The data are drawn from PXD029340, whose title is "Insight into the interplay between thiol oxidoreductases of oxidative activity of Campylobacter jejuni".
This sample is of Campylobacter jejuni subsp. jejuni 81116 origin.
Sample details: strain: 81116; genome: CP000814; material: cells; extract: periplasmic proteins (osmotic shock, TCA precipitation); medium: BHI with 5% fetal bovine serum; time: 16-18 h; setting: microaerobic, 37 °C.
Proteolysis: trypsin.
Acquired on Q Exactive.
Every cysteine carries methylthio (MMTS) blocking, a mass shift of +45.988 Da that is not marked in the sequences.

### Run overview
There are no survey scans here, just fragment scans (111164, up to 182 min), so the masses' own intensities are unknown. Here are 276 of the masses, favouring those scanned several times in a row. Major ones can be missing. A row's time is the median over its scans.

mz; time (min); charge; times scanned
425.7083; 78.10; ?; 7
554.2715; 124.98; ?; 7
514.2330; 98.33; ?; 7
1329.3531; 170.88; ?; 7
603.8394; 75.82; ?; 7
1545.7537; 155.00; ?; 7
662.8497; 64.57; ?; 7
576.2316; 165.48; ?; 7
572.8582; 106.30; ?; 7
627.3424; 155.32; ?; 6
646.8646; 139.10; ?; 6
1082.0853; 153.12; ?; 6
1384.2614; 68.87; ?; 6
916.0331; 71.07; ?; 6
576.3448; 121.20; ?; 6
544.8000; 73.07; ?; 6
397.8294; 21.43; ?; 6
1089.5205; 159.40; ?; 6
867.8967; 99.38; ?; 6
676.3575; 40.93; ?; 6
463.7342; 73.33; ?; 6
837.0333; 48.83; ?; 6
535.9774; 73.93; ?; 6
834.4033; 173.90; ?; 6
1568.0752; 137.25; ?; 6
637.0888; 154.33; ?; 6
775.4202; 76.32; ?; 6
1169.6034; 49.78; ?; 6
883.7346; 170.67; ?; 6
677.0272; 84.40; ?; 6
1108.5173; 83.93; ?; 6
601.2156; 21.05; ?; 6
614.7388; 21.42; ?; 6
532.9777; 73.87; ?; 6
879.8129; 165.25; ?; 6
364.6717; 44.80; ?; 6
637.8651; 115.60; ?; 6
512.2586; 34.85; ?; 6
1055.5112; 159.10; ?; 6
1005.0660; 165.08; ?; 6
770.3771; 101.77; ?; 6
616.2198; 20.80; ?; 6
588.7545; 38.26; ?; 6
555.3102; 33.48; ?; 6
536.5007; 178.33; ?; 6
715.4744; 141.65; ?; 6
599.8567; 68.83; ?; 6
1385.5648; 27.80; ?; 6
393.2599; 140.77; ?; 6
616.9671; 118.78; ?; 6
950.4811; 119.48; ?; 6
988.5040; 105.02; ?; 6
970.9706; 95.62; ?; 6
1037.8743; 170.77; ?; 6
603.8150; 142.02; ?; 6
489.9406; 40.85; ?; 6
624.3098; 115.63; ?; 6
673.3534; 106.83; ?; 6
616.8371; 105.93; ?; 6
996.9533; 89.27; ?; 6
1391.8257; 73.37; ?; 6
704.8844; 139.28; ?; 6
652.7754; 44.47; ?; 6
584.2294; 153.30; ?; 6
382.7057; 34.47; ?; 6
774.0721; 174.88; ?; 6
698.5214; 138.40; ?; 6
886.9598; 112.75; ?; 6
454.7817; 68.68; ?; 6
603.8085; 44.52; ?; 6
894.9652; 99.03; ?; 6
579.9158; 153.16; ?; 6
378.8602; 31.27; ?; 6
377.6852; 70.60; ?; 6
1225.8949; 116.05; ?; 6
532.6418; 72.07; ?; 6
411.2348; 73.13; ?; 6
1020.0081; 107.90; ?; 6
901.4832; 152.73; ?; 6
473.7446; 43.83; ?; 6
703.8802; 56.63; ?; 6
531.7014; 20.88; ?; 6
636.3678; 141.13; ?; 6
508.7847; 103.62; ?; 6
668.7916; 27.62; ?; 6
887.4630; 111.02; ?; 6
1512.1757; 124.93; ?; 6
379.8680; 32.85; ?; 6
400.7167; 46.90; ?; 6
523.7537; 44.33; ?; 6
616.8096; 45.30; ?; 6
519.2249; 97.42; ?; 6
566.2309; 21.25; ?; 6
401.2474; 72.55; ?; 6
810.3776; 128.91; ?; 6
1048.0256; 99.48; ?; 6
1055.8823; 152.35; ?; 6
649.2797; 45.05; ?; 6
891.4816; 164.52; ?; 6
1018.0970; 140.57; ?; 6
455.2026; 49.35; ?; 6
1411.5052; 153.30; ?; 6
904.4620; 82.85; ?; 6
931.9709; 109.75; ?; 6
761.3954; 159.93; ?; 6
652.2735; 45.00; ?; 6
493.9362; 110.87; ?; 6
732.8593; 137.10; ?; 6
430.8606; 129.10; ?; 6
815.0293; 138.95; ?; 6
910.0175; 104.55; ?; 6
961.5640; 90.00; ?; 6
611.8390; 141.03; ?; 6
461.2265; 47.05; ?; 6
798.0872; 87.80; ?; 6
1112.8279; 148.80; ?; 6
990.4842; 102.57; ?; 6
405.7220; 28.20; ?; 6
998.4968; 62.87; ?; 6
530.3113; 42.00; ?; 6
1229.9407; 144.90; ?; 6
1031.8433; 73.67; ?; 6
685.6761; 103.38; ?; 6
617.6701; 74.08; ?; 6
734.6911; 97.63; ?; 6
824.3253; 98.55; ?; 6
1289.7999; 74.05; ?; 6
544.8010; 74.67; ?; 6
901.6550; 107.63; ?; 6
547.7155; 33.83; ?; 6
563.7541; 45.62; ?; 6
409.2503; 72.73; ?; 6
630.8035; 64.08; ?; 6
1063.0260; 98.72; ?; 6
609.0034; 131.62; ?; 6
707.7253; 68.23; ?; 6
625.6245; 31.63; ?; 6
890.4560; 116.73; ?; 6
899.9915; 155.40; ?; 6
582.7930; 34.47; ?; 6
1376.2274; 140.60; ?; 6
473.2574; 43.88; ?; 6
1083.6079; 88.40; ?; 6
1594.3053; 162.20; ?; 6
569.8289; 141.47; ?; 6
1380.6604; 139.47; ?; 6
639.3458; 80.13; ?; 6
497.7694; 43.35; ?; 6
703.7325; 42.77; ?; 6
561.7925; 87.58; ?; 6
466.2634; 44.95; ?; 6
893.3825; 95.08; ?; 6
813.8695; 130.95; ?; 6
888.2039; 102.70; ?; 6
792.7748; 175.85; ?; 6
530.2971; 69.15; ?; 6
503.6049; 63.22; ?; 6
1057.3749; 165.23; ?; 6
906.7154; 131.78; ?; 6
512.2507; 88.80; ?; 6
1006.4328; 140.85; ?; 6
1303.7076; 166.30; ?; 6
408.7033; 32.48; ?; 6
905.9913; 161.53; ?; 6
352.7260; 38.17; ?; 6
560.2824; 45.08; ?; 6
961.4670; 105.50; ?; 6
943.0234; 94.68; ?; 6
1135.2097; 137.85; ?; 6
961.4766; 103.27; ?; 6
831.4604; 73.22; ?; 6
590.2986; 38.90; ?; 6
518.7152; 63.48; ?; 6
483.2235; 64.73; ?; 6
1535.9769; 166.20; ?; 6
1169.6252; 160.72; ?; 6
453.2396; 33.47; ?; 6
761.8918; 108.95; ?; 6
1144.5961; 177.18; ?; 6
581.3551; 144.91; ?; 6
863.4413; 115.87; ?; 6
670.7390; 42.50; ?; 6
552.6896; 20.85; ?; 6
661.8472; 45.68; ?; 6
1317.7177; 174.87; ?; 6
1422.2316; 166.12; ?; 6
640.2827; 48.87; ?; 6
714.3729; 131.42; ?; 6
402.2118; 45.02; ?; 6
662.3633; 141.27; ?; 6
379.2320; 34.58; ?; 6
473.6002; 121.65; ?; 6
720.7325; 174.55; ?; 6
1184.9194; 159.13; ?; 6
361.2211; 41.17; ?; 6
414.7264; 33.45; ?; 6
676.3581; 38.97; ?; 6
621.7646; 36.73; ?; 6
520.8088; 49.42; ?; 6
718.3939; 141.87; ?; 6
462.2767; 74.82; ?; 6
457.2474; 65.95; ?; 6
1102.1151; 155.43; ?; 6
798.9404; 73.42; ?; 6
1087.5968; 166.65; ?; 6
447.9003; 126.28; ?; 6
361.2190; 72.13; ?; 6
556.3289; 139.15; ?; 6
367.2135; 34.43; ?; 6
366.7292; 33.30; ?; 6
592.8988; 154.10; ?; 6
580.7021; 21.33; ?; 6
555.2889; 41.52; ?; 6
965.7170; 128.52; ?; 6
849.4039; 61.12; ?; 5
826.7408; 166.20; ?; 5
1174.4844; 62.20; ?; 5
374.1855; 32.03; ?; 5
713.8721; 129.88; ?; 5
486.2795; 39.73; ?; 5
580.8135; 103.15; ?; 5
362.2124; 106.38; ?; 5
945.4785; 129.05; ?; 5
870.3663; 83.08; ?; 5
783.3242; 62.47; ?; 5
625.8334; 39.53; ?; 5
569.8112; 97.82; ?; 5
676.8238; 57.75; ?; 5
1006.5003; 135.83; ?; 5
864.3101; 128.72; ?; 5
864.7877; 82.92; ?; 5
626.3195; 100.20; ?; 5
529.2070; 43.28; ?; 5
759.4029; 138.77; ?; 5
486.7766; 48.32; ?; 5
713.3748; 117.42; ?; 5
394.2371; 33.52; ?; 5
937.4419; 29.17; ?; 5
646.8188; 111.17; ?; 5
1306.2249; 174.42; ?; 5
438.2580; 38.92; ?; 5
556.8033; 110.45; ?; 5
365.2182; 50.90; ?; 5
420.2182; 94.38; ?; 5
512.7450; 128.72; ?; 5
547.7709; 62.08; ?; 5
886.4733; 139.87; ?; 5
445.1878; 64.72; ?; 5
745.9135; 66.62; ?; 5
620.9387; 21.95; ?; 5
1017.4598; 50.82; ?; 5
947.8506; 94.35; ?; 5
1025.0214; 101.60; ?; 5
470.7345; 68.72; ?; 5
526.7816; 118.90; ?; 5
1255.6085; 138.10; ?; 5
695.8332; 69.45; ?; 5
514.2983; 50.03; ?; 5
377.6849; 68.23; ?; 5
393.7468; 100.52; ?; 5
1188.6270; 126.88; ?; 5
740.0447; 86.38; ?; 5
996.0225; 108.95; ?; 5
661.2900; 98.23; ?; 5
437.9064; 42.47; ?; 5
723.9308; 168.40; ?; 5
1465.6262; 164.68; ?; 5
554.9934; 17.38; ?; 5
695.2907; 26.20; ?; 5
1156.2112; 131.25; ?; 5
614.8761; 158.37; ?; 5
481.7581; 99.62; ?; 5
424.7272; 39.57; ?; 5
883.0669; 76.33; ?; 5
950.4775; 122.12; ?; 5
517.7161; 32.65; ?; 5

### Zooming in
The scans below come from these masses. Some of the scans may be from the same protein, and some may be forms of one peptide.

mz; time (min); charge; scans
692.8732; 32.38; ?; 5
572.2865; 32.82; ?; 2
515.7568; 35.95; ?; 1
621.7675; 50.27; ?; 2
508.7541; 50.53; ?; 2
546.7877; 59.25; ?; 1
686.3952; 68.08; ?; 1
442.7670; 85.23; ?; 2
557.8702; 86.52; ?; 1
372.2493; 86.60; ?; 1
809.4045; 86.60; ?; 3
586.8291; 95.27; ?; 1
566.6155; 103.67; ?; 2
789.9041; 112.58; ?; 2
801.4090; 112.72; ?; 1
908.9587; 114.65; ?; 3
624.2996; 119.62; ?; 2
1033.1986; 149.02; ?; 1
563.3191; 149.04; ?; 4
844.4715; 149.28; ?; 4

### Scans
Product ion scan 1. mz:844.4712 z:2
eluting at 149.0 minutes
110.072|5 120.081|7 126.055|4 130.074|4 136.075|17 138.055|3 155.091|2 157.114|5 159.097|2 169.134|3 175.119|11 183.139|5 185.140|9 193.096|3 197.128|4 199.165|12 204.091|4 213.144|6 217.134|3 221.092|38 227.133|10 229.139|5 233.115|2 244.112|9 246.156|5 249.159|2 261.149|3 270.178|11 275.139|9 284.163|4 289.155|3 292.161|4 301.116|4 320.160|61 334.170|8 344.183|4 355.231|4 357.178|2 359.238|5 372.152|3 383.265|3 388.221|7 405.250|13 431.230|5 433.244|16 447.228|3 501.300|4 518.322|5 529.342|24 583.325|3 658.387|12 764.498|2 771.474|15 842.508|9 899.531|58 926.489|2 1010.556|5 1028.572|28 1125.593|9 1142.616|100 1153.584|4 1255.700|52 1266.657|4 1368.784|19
Marked peaks: 1142.616 [y11] | 320.160 [b3] | 899.531 [y9] | 1255.700 [y12] | 221.092 [b2] | 1028.572 [y10] | 529.342 [y5] | 1368.784 [y13] | 136.075 [imm Y] | 433.244 [b4] | 771.474 [y7] | 405.250 [a4] | 658.387 [y6] | 175.119 [y1] | 842.508 [y8] | 1125.593 [y11-NH3] | 1010.556 [y10-H2O] | 359.238 [y3] | 246.156 [y2] | 301.116 [internal NEG] | 355.231 [internal GLLA] | 193.096 [a2] | 372.152 [internal NEGA] | 383.265 [internal GVLI] | 357.178 [internal INE]
Proposed peptide: YGVLINEGALEGLLAR (confidence 0.99)

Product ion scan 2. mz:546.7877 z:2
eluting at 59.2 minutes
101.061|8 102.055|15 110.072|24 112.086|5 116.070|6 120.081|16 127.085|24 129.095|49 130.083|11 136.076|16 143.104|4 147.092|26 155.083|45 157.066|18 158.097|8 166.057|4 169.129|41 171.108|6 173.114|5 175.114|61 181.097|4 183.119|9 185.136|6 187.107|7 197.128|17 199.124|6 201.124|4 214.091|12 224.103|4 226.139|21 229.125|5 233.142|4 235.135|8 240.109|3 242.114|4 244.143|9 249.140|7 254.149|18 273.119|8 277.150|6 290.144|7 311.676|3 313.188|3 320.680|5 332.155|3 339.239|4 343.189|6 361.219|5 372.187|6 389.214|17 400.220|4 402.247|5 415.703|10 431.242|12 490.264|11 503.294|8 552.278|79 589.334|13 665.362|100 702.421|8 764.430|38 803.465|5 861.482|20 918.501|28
Marked peaks: 665.362 [y5] | 552.278 [y4] | 764.430 [y6] | 918.501 [y8] | 861.482 [y7] | 254.149 [internal GPV] | 389.214 [y3] | 136.076 [imm Y] | 431.242 [y7 2+] | 273.119 [y2-NH3] | 290.144 [y2] | 372.187 [y3-NH3] | 112.086 [imm R-NH3] | 224.103 [internal SGP-H2O] | 242.114 [internal SGP]
Proposed peptide: SSGPVLYVDR (confidence 0.99)

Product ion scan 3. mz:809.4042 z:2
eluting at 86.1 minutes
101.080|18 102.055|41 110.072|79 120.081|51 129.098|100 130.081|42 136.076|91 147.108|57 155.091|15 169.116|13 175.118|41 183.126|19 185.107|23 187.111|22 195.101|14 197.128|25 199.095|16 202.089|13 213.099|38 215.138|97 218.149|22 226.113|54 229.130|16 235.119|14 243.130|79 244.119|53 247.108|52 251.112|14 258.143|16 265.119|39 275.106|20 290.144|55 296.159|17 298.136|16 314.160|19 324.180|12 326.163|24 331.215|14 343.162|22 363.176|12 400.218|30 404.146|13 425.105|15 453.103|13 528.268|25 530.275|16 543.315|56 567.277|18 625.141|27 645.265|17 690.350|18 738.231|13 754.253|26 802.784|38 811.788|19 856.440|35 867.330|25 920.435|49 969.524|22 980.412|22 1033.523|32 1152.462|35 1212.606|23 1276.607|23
Marked peaks: 215.138 [a2] | 243.130 [b2] | 543.315 [y5] | 920.435 [y8] | 102.055 [a1] | 856.440 [y8-CH4SO] | 1033.523 [y9] | 1212.606 [y11-CH4SO] | 1276.607 [y11] | 343.162 [internal VNE] | 969.524 [y9-CH4SO] | 218.149 [y2] | 690.350 [y6] | 567.277 [b5-H2O]
Proposed peptide: ELVNEITEM[Oxidation]PDIAK (confidence 0.99)

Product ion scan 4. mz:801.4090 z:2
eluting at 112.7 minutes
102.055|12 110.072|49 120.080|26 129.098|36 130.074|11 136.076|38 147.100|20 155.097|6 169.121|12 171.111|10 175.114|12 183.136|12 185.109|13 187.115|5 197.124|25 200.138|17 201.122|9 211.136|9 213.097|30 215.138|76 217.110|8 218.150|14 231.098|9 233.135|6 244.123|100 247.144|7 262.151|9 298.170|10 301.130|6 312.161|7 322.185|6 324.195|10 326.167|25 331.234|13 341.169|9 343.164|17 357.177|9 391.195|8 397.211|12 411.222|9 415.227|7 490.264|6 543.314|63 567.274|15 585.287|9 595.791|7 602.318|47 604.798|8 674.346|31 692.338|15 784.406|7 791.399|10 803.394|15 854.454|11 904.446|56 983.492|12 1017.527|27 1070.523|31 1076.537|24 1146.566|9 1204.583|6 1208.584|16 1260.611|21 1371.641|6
Compared with scan 3, the neutral mass is about 15.99 Da lighter. The peaks in common include scan 3's y2 and y5. Shifted by that mass: scan 3's y6 to 674.346, y8 to 904.446, y9 to 1017.527, y11 to 1260.611.
Marked peaks: 215.138 [a2] | 543.314 [y5] | 904.446 [y8] | 674.346 [y6] | 1017.527 [y9] | 1260.611 [y11] | 200.138 [y2-H2O] | 343.164 [internal VNE] | 803.394 [y7] | 567.274 [b5-H2O] | 218.150 [y2] | 331.234 [y3] | 102.055 [a1] | 397.211 [internal PDIA] | 324.195 [b3-H2O] | 585.287 [b5] | 357.177 [internal NEI] | 1146.566 [y10] | 201.122 [y2-NH3]
Proposed peptide: ELVNEITEMPDIAK (confidence 0.99)

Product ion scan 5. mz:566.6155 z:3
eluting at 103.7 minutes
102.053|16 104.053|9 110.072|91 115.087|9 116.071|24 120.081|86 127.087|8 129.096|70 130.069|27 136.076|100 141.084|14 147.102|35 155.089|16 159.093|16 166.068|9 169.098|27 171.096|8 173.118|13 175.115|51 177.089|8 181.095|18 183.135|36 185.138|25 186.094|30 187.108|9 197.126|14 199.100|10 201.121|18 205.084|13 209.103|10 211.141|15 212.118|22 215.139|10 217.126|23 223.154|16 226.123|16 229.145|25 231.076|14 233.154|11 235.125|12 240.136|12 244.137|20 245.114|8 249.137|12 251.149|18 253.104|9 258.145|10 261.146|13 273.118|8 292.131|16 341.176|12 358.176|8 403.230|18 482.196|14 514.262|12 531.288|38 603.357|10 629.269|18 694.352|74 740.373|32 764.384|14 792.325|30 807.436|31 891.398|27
Marked peaks: 136.076 [imm Y] | 110.072 [imm H] | 120.081 [imm F] | 694.352 [y5] | 531.288 [y4] | 807.436 [y6] | 792.325 [b7] | 891.398 [b8] | 403.230 [y3] | 629.269 [b6] | 482.196 [b5] | 514.262 [y4-NH3] | 273.118 [y2-NH3]
Proposed peptide: GTAHDFYVIYQLDR (confidence 0.99)

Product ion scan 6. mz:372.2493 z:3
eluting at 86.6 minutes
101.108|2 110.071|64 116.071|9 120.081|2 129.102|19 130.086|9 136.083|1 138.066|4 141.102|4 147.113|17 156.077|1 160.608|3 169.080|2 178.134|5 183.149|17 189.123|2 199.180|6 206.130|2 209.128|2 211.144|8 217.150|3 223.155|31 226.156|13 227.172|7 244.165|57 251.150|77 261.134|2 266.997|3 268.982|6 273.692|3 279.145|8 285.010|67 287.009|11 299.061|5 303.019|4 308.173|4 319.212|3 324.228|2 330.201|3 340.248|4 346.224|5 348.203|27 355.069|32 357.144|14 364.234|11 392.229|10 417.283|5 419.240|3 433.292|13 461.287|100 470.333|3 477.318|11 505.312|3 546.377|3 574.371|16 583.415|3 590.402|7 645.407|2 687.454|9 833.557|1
Marked peaks: 461.287 [internal PIHI] | 110.071 [imm H] | 244.165 [y2] | 348.203 [internal PIH] | 129.102 [y1-H2O] | 147.113 [y1] | 574.371 [internal PIHIL] | 226.156 [y2-H2O] | 364.234 [internal IHI] | 477.318 [internal IHIL] | 687.454 [internal PIHILI] | 130.086 [y1-NH3] | 417.283 [y7 2+] | 141.102 [a2] | 419.240 [b4] | 583.415 [y5] | 470.333 [y4] | 101.108 [imm K] | 645.407 [b6] | 324.228 [internal IIP] | 833.557 [y7]
Proposed peptide: APIHILIIPK (confidence 0.99)

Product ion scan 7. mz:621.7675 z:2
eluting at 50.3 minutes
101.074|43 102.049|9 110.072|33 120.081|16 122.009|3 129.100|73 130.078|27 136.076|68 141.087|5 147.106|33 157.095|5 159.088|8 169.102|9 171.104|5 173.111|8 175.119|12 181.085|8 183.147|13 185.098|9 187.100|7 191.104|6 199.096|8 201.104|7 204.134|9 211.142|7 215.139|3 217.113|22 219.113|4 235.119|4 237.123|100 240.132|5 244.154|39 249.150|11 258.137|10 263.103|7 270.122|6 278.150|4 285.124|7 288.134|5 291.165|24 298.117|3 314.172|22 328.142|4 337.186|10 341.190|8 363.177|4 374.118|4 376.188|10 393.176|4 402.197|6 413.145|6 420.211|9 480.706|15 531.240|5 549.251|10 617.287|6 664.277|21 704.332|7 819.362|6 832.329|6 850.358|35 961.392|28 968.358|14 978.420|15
Marked peaks: 237.123 [a2] | 129.100 [y1-H2O] | 136.076 [imm Y] | 850.358 [y7] | 961.392 [y8-NH3] | 291.165 [y3] | 664.277 [y6] | 978.420 [y8] | 480.706 [y8-H2O 2+] | 549.251 [y5] | 204.134 [y2] | 420.211 [y4] | 402.197 [y4-H2O] | 531.240 [y5-H2O] | 374.118 [internal DEE] | 393.176 [b3]
Proposed peptide: TYQWDEESGK (confidence 0.99)

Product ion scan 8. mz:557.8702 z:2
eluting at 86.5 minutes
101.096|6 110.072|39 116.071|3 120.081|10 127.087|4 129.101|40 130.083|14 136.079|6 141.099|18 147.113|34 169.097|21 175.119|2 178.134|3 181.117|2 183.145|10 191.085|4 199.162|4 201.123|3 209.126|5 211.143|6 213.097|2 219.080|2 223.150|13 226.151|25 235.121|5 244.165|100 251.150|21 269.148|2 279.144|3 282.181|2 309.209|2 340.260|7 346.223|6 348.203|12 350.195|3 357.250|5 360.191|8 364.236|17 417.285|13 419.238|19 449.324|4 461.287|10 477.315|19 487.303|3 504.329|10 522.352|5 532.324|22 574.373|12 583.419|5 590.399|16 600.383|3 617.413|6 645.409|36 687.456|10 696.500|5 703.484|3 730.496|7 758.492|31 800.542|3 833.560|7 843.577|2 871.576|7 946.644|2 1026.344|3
Same neutral mass as scan 6, at another charge and at about the same time. Recurring here: scan 6's b4, b6, y1, y2, y5, y7 and y7 2+.
Marked peaks: 244.165 [y2] | 129.101 [y1-H2O] | 110.072 [imm H] | 645.409 [b6] | 147.113 [y1] | 758.492 [b7] | 532.324 [b5] | 169.097 [b2] | 251.150 [internal IH] | 477.315 [internal IHIL] | 419.238 [b4] | 364.236 [internal IHI] | 417.285 [y7 2+] | 348.203 [internal PIH] | 574.373 [internal PIHIL] | 687.456 [internal PIHILI] | 504.329 [a5] | 461.287 [internal PIHI] | 833.560 [y7] | 871.576 [b8] | 730.496 [a7] | 340.260 [internal ILI] | 617.413 [a6] | 211.143 [internal PI] | 522.352 [y9 2+] | 357.250 [y3] | 696.500 [y6] | 583.419 [y5] | 946.644 [y8] | 843.577 [a8] | 282.181 [b3]
Proposed peptide: APIHILIIPK (confidence 0.99)

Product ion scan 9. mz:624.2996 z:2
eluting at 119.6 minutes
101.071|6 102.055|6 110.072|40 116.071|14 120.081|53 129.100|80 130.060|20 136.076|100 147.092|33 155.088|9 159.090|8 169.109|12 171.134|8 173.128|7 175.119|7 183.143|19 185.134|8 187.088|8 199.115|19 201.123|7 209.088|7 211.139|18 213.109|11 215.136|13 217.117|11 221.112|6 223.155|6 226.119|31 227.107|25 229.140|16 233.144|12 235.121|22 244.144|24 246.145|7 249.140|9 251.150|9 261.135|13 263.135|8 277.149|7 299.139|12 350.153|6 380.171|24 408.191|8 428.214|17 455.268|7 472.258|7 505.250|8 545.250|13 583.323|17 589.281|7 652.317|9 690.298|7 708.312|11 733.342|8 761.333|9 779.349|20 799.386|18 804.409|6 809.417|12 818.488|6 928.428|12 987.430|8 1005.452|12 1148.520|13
Marked peaks: 136.076 [imm Y] | 129.100 [a2] | 120.081 [imm F] | 799.386 [y6] | 1148.520 [y9] | 928.428 [y7] | 652.317 [y5] | 159.090 [imm W] | 505.250 [y4] | 175.119 [y1] | 102.055 [imm E]
Proposed peptide: VGYEFFWGSR (confidence 0.80)

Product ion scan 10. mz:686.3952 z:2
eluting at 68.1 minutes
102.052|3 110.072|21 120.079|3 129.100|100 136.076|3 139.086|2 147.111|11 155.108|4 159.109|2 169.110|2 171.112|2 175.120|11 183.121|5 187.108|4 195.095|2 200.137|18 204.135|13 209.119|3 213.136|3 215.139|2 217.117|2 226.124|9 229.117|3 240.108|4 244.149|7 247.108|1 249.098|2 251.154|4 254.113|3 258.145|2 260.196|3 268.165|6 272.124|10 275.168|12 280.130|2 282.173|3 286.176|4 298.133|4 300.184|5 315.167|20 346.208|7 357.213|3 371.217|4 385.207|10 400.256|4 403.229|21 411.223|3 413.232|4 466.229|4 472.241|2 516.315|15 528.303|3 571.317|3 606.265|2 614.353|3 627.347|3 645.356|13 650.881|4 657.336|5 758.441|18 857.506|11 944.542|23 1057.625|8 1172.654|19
Marked peaks: 944.542 [y10] | 403.229 [y5] | 315.167 [b3] | 1172.654 [y12] | 758.441 [y8] | 200.137 [b2] | 516.315 [y6] | 645.356 [y7] | 204.135 [y2] | 275.168 [y3] | 147.111 [y1] | 857.506 [y9] | 1057.625 [y11] | 346.208 [y4] | 650.881 [y13 2+] | 187.108 [y2-NH3] | 614.353 [b6] | 357.213 [internal KDL] | 411.223 [b4-NH3] | 627.347 [y7-H2O] | 229.117 [internal DL] | 171.112 [internal IG] | 258.145 [y3-NH3]
Proposed peptide: AKDLSVIEIGAAGK (confidence 0.99)

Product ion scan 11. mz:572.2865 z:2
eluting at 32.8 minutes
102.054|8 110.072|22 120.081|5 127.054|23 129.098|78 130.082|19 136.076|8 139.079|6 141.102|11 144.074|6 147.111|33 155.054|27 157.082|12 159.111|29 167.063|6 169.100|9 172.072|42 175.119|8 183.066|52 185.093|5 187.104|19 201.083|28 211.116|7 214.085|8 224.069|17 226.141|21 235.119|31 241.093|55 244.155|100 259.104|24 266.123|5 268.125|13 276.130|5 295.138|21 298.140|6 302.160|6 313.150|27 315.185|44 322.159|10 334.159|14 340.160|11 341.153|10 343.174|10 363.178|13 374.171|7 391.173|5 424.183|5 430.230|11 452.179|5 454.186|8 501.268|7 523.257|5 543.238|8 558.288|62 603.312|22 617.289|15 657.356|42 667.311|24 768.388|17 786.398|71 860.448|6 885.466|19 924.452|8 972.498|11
Marked peaks: 786.398 [y8] | 558.288 [y6] | 241.093 [b3-H2O] | 172.072 [b2] | 657.356 [y7] | 147.111 [y1] | 259.104 [b3] | 885.466 [y9] | 768.388 [y8-H2O] | 340.160 [b4-H2O] | 972.498 [y10] | 430.230 [y4] | 102.054 [imm E] | 501.268 [y5]
Proposed peptide: GNSVEVGADAPK (confidence 0.99)

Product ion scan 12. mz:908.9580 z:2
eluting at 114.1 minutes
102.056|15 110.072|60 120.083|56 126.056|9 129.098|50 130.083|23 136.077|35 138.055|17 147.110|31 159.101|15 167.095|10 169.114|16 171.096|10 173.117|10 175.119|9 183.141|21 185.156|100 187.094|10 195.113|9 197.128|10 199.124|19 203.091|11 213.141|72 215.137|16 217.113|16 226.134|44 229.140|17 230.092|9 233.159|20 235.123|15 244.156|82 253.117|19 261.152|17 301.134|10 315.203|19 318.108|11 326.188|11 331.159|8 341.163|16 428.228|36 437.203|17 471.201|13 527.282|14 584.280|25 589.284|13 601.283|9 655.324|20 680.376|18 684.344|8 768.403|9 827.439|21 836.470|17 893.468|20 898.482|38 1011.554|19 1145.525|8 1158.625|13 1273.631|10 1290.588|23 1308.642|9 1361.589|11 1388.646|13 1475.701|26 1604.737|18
Marked peaks: 110.072 [imm H] | 120.083 [imm F] | 898.482 [y8] | 1475.701 [y13] | 827.439 [y7] | 1011.554 [y9] | 315.203 [y3] | 1604.737 [y14] | 680.376 [y6] | 102.056 [imm E] | 1158.625 [y10]
Proposed peptide: VLESDDFLAFHDIAPK (confidence 0.99)

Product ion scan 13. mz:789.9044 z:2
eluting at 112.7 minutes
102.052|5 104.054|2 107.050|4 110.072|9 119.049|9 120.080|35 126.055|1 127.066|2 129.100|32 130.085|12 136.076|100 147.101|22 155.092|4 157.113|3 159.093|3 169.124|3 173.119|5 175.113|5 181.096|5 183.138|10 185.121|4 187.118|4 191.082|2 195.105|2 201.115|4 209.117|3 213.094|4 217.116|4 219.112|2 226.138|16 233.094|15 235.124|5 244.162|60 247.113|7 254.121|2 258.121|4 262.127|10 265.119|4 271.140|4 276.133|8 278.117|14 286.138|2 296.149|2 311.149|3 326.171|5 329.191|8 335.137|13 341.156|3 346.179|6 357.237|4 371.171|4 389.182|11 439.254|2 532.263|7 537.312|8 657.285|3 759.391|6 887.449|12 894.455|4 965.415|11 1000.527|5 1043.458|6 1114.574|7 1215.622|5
Marked peaks: 136.076 [imm Y] | 887.449 [y7] | 1114.574 [y9] | 532.263 [y4] | 346.179 [y3] | 759.391 [y6] | 1215.622 [y10] | 1000.527 [y8] | 159.093 [imm W]
Proposed peptide: LSYTNIQNIWGNR (confidence 0.99)

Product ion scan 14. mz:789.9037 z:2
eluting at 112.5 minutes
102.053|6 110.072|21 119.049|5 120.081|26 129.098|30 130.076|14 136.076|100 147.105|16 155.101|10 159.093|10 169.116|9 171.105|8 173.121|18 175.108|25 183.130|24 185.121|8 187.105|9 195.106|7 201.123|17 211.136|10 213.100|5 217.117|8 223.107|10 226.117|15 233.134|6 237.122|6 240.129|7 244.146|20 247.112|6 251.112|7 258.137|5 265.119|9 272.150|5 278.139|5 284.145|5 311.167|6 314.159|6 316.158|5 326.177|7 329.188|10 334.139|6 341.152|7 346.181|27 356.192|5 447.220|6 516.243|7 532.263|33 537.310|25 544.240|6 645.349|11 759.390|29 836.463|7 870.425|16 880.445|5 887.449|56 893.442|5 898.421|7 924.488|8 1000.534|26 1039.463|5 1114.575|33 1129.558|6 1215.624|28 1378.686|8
The same precursor as scan 13 and at about the same time. Shared peaks include that scan's y3, y4, y6, y7, y8, y9 and y10.
Marked peaks: 136.076 [imm Y] | 887.449 [y7] | 532.263 [y4] | 1114.575 [y9] | 759.390 [y6] | 1215.624 [y10] | 346.181 [y3] | 1000.534 [y8] | 201.123 [b2] | 870.425 [y7-NH3] | 645.349 [y5] | 159.093 [imm W] | 265.119 [internal YT] | 1378.686 [y11] | 237.122 [internal YT-CO] | 447.220 [b4-H2O] | 356.192 [internal NIQ]
Proposed peptide: LSYTNIQNIWGNR (confidence 0.99)

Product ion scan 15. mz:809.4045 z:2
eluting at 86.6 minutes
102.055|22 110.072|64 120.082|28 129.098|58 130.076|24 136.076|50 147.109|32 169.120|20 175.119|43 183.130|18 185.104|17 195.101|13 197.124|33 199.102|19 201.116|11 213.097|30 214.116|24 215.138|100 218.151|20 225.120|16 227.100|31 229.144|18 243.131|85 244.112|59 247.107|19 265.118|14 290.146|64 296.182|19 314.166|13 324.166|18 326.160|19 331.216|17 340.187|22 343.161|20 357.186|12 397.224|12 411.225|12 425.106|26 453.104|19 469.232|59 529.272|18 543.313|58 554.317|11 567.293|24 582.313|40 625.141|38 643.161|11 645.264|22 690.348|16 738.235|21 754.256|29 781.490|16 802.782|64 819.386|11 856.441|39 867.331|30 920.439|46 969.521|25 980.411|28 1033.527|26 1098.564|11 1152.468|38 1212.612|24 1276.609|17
The same precursor as scan 3. The peaks in common include that scan's b2, y2, y5, y6, y8, y9 and y11.
Marked peaks: 215.138 [a2] | 243.131 [b2] | 543.313 [y5] | 920.439 [y8] | 856.441 [y8-CH4SO] | 1033.527 [y9] | 969.521 [y9-CH4SO] | 1212.612 [y11-CH4SO] | 102.055 [a1] | 218.151 [y2] | 343.161 [internal VNE] | 1276.609 [y11] | 690.348 [y6] | 225.120 [b2-H2O] | 819.386 [y7] | 1098.564 [y10-CH4SO]
Proposed peptide: ELVNEITEM[Oxidation]PDIAK (confidence 0.99)

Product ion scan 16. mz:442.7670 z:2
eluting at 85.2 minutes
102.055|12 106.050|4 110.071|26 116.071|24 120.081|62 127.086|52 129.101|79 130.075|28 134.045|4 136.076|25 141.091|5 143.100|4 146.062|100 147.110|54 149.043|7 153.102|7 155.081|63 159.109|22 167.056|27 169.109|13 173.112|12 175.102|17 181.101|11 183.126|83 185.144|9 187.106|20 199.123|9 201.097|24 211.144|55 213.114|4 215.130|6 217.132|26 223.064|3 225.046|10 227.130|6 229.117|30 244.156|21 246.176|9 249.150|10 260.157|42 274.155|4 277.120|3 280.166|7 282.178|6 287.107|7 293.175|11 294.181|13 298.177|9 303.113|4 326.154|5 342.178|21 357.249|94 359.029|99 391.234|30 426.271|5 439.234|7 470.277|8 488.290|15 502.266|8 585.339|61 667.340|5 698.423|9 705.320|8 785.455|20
Marked peaks: 357.249 [y3] | 129.101 [y1-H2O] | 585.339 [y5] | 147.110 [y1] | 159.109 [a2] | 187.106 [b2] | 785.455 [y7] | 488.290 [y4] | 293.175 [y5 2+] | 698.423 [y6] | 470.277 [y4-H2O] | 282.178 [b3-H2O]
Proposed peptide: VSLPMPIK (confidence 0.99)

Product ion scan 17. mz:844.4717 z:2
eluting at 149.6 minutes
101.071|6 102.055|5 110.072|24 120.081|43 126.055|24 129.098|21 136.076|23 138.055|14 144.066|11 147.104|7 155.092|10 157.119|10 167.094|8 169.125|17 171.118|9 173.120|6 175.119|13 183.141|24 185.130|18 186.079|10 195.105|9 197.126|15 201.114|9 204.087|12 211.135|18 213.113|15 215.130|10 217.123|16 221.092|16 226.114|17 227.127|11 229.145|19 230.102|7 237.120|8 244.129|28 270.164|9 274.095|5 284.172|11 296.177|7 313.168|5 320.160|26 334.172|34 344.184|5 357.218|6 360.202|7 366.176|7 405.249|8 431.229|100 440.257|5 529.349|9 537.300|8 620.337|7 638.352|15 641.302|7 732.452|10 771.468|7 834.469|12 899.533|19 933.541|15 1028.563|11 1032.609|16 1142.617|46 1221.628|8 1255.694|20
The same precursor as scan 1. Recurring here: scan 1's b3, y1, y5, y7, y9, y10, y11 and y12.
Marked peaks: 1142.617 [y11] | 320.160 [b3] | 136.076 [imm Y] | 1255.694 [y12] | 899.533 [y9] | 221.092 [b2] | 175.119 [y1] | 1028.563 [y10] | 529.349 [y5] | 771.468 [y7] | 102.055 [imm E]
Proposed peptide: YGVLINEGALEGLLAR (confidence 0.99)

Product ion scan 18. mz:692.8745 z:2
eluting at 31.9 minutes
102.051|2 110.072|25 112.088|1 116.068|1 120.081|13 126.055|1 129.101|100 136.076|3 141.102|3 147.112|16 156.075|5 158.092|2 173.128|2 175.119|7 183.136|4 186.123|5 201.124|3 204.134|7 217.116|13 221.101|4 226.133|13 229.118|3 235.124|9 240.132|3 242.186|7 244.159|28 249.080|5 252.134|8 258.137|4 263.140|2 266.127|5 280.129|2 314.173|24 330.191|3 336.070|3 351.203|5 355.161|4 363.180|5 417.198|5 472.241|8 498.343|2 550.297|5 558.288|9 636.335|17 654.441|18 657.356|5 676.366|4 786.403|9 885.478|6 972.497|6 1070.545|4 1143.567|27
Relative to scan 11, the neutral mass is about 241.18 Da heavier. The peaks in common include that scan's y1, y6, y7, y8, y9 and y10.
Marked peaks: 129.101 [y1-H2O] | 1143.567 [y12] | 636.335 [y13 2+] | 147.112 [y1] | 786.403 [y8] | 558.288 [y6] | 242.186 [b2] | 972.497 [y10] | 885.478 [y9] | 657.356 [y7] | 1070.545 [b11] | 355.161 [internal ADAP]
Proposed peptide: LKGNSVEVGADAPK (confidence 0.99)

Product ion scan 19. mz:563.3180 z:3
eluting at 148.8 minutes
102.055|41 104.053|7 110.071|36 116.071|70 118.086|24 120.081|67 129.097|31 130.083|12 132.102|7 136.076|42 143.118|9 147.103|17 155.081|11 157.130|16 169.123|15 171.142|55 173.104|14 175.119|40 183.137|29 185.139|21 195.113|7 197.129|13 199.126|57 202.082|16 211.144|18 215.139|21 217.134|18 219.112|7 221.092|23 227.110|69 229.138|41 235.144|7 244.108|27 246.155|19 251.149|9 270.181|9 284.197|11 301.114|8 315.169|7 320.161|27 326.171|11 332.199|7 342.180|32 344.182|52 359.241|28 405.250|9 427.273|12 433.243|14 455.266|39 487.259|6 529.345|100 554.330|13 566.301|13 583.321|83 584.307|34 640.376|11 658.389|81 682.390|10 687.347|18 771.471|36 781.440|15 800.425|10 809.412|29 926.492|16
Same neutral mass as scan 17, in a different charge state. Shared peaks include that scan's b2, b3, y1, y5 and y7.
Marked peaks: 529.345 [y5] | 658.389 [y6] | 136.076 [imm Y] | 102.055 [imm E] | 175.119 [y1] | 771.471 [y7] | 359.241 [y3] | 320.161 [b3] | 221.092 [b2] | 246.155 [y2] | 433.243 [b4] | 640.376 [y6-H2O] | 284.197 [internal GLL] | 405.250 [a4] | 270.181 [internal GVL] | 301.114 [internal NEG]
Proposed peptide: YGVLINEGALEGLLAR (confidence 0.99)

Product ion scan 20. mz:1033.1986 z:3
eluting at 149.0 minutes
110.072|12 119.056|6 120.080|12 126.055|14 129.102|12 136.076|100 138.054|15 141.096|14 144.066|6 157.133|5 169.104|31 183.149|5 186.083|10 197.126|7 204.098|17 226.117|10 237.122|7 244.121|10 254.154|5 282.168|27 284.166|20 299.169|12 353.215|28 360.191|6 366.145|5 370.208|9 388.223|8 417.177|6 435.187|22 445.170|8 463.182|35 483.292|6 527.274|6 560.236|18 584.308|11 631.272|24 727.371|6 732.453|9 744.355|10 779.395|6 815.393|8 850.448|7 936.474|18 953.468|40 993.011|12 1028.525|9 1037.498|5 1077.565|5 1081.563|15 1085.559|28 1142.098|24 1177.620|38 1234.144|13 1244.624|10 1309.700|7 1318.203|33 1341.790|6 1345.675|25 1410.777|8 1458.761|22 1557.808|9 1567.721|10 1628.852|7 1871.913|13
Marked peaks: 136.076 [imm Y] | 953.468 [y8] | 1177.620 [y22 2+] | 463.182 [b4] | 1318.203 [y25 2+] | 1085.559 [y20 2+] | 353.215 [internal PALA] | 1345.675 [y11] | 1142.098 [y21 2+] | 631.272 [b6] | 435.187 [a4] | 1458.761 [y12] | 936.474 [y17 2+] | 560.236 [b5] | 1081.563 [y9] | 1234.144 [y23 2+] | 1871.913 [y17] | 129.102 [y1-H2O] | 993.011 [y18 2+] | 299.169 [internal AIN] | 110.072 [imm H] | 1244.624 [y10] | 744.355 [b7] | 1557.808 [y13] | 1028.525 [y19 2+] | 370.208 [internal AINA] | 445.170 [b4-H2O] | 815.393 [b8] | 1309.700 [y25-NH3 2+] | 1628.852 [y14] | 850.448 [y15 2+] | 727.371 [y6]
Proposed peptide: [Gln->pyro-Glu]-QSTYPALAINALGDAAVITYKPESLQDHK (confidence 0.99)

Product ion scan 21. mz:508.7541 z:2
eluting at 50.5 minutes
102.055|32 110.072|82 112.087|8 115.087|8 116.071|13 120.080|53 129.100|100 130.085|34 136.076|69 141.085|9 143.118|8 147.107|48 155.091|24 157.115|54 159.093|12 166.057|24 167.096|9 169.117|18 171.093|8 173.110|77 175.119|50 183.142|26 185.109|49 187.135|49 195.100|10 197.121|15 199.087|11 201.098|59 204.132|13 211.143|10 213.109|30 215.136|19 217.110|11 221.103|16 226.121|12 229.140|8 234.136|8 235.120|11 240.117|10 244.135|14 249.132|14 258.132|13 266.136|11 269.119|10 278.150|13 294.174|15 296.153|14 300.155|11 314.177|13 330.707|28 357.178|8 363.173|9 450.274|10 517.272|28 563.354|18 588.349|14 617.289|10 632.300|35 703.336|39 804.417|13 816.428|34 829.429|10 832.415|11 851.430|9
Marked peaks: 175.119 [y1] | 703.336 [y6] | 632.300 [y5] | 816.428 [y7] | 102.055 [imm E] | 517.272 [y4] | 112.087 [imm R-NH3]
Proposed peptide: AELADLNDR (confidence 0.90)

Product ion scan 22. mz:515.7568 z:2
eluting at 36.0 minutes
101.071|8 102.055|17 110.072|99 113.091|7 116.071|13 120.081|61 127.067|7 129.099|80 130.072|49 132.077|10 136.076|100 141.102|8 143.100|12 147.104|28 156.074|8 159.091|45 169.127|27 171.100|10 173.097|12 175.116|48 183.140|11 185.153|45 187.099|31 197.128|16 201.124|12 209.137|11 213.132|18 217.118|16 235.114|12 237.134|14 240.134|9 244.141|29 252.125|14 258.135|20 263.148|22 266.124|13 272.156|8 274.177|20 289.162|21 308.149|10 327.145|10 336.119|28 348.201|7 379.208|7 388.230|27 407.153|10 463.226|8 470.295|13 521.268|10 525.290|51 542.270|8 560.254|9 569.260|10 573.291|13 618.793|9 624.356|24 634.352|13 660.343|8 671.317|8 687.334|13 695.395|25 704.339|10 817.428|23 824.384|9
Marked peaks: 136.076 [imm Y] | 110.072 [imm H] | 525.290 [y5] | 175.116 [y1] | 336.119 [b3] | 388.230 [y4] | 695.395 [y7] | 624.356 [y6] | 263.148 [y5 2+] | 289.162 [y3] | 407.153 [b4] | 348.201 [y7 2+]
Proposed peptide: DGYAVHVGGR (confidence 0.99)

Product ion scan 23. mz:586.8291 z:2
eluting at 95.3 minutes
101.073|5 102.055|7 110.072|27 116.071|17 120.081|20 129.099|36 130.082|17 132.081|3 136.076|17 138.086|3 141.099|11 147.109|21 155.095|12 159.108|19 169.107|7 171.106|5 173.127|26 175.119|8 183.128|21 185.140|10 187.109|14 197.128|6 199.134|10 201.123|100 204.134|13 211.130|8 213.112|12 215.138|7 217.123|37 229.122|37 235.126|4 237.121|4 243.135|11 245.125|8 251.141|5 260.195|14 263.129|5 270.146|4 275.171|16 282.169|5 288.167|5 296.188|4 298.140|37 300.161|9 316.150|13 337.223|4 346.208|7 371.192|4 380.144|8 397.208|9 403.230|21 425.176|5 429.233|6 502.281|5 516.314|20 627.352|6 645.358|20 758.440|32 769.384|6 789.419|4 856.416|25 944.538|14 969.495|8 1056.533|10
Against scan 10, the neutral mass is about 199.13 Da lighter. The peaks in common include scan 10's y2, y3, y4, y5, y6, y7, y8 and y10.
Marked peaks: 201.123 [a2] | 298.140 [b3-H2O] | 758.440 [y8] | 403.230 [y5] | 645.358 [y7] | 516.314 [y6] | 275.171 [y3] | 944.538 [y10] | 187.109 [y2-NH3] | 204.134 [y2] | 316.150 [b3] | 243.135 [internal IE] | 397.208 [b4-H2O] | 346.208 [y4] | 102.055 [imm E] | 215.138 [internal IE-CO] | 429.233 [internal SVIE] | 627.352 [y7-H2O] | 371.192 [internal EIGA]
Proposed peptide: DLSVIEIGAAGK (confidence 0.99)

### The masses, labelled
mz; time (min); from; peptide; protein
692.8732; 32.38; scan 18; LKGNSVEVGADAPK; tpx
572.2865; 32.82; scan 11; GNSVEVGADAPK; tpx
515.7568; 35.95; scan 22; DGYAVHVGGR; DUF3373 family protein (A0AAX0NIX1)
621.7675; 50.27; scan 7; TYQWDEESGK; DUF3373 family protein (A0AAX0NIX1)
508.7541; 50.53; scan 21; AELADLNDR; DUF3373 family protein (A0AAX0NIX1)
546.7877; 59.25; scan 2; SSGPVLYVDR; DUF3373 family protein (A0AAX0NIX1)
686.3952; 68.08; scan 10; AKDLSVIEIGAAGK; tpx
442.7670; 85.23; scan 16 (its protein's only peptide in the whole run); VSLPMPIK; rpmF (rests on one peptide)
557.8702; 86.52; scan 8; APIHILIIPK; Histidine triad nucleotide-binding protein (A0A5T1QTY4)
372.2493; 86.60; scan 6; APIHILIIPK; Histidine triad nucleotide-binding protein (A0A5T1QTY4)
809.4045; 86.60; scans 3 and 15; ELVNEITEM[Oxidation]PDIAK; tpx
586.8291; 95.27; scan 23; DLSVIEIGAAGK; tpx
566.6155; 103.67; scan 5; GTAHDFYVIYQLDR; DUF3373 family protein (A0AAX0NIX1)
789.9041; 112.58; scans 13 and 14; LSYTNIQNIWGNR; DUF3373 family protein (A0AAX0NIX1)
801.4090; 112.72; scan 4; ELVNEITEMPDIAK; tpx
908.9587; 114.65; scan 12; VLESDDFLAFHDIAPK; Histidine triad nucleotide-binding protein (A0A5T1QTY4)
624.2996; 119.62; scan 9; VGYEFFWGSR (uncertain); DUF3373 family protein (A0AAX0NIX1), if the peptide is right
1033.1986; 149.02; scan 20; [Gln->pyro-Glu]-QSTYPALAINALGDAAVITYKPESLQDHK; DUF3373 family protein (A0AAX0NIX1)
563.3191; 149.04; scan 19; YGVLINEGALEGLLAR; tpx
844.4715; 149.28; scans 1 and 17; YGVLINEGALEGLLAR; tpx

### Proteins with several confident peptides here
- Scans 1, 3, 4, 10, 11, 15, 17, 18, 19 and 23: 6 peptides of Thiol peroxidase (tpx, Q9PPE0). These scans cover residues 13-26, 31-44, 116-131 and 145-158 of its 175 residues.
- Scans 2, 5, 7, 13, 14, 20, 21 and 22: 7 peptides of DUF3373 family protein (B5Y32_07375, A0AAX0NIX1). These scans cover residues 60-68, 157-166, 201-229, 239-248, 369-378, 417-430 and 436-448 of its 473 residues. Scan 9 may belong here too.
- Scans 6, 8 and 12: 2 peptides of Histidine triad nucleotide-binding protein (B9Q63_03645, A0A5T1QTY4). These scans cover residues 20-45 of its 123 residues.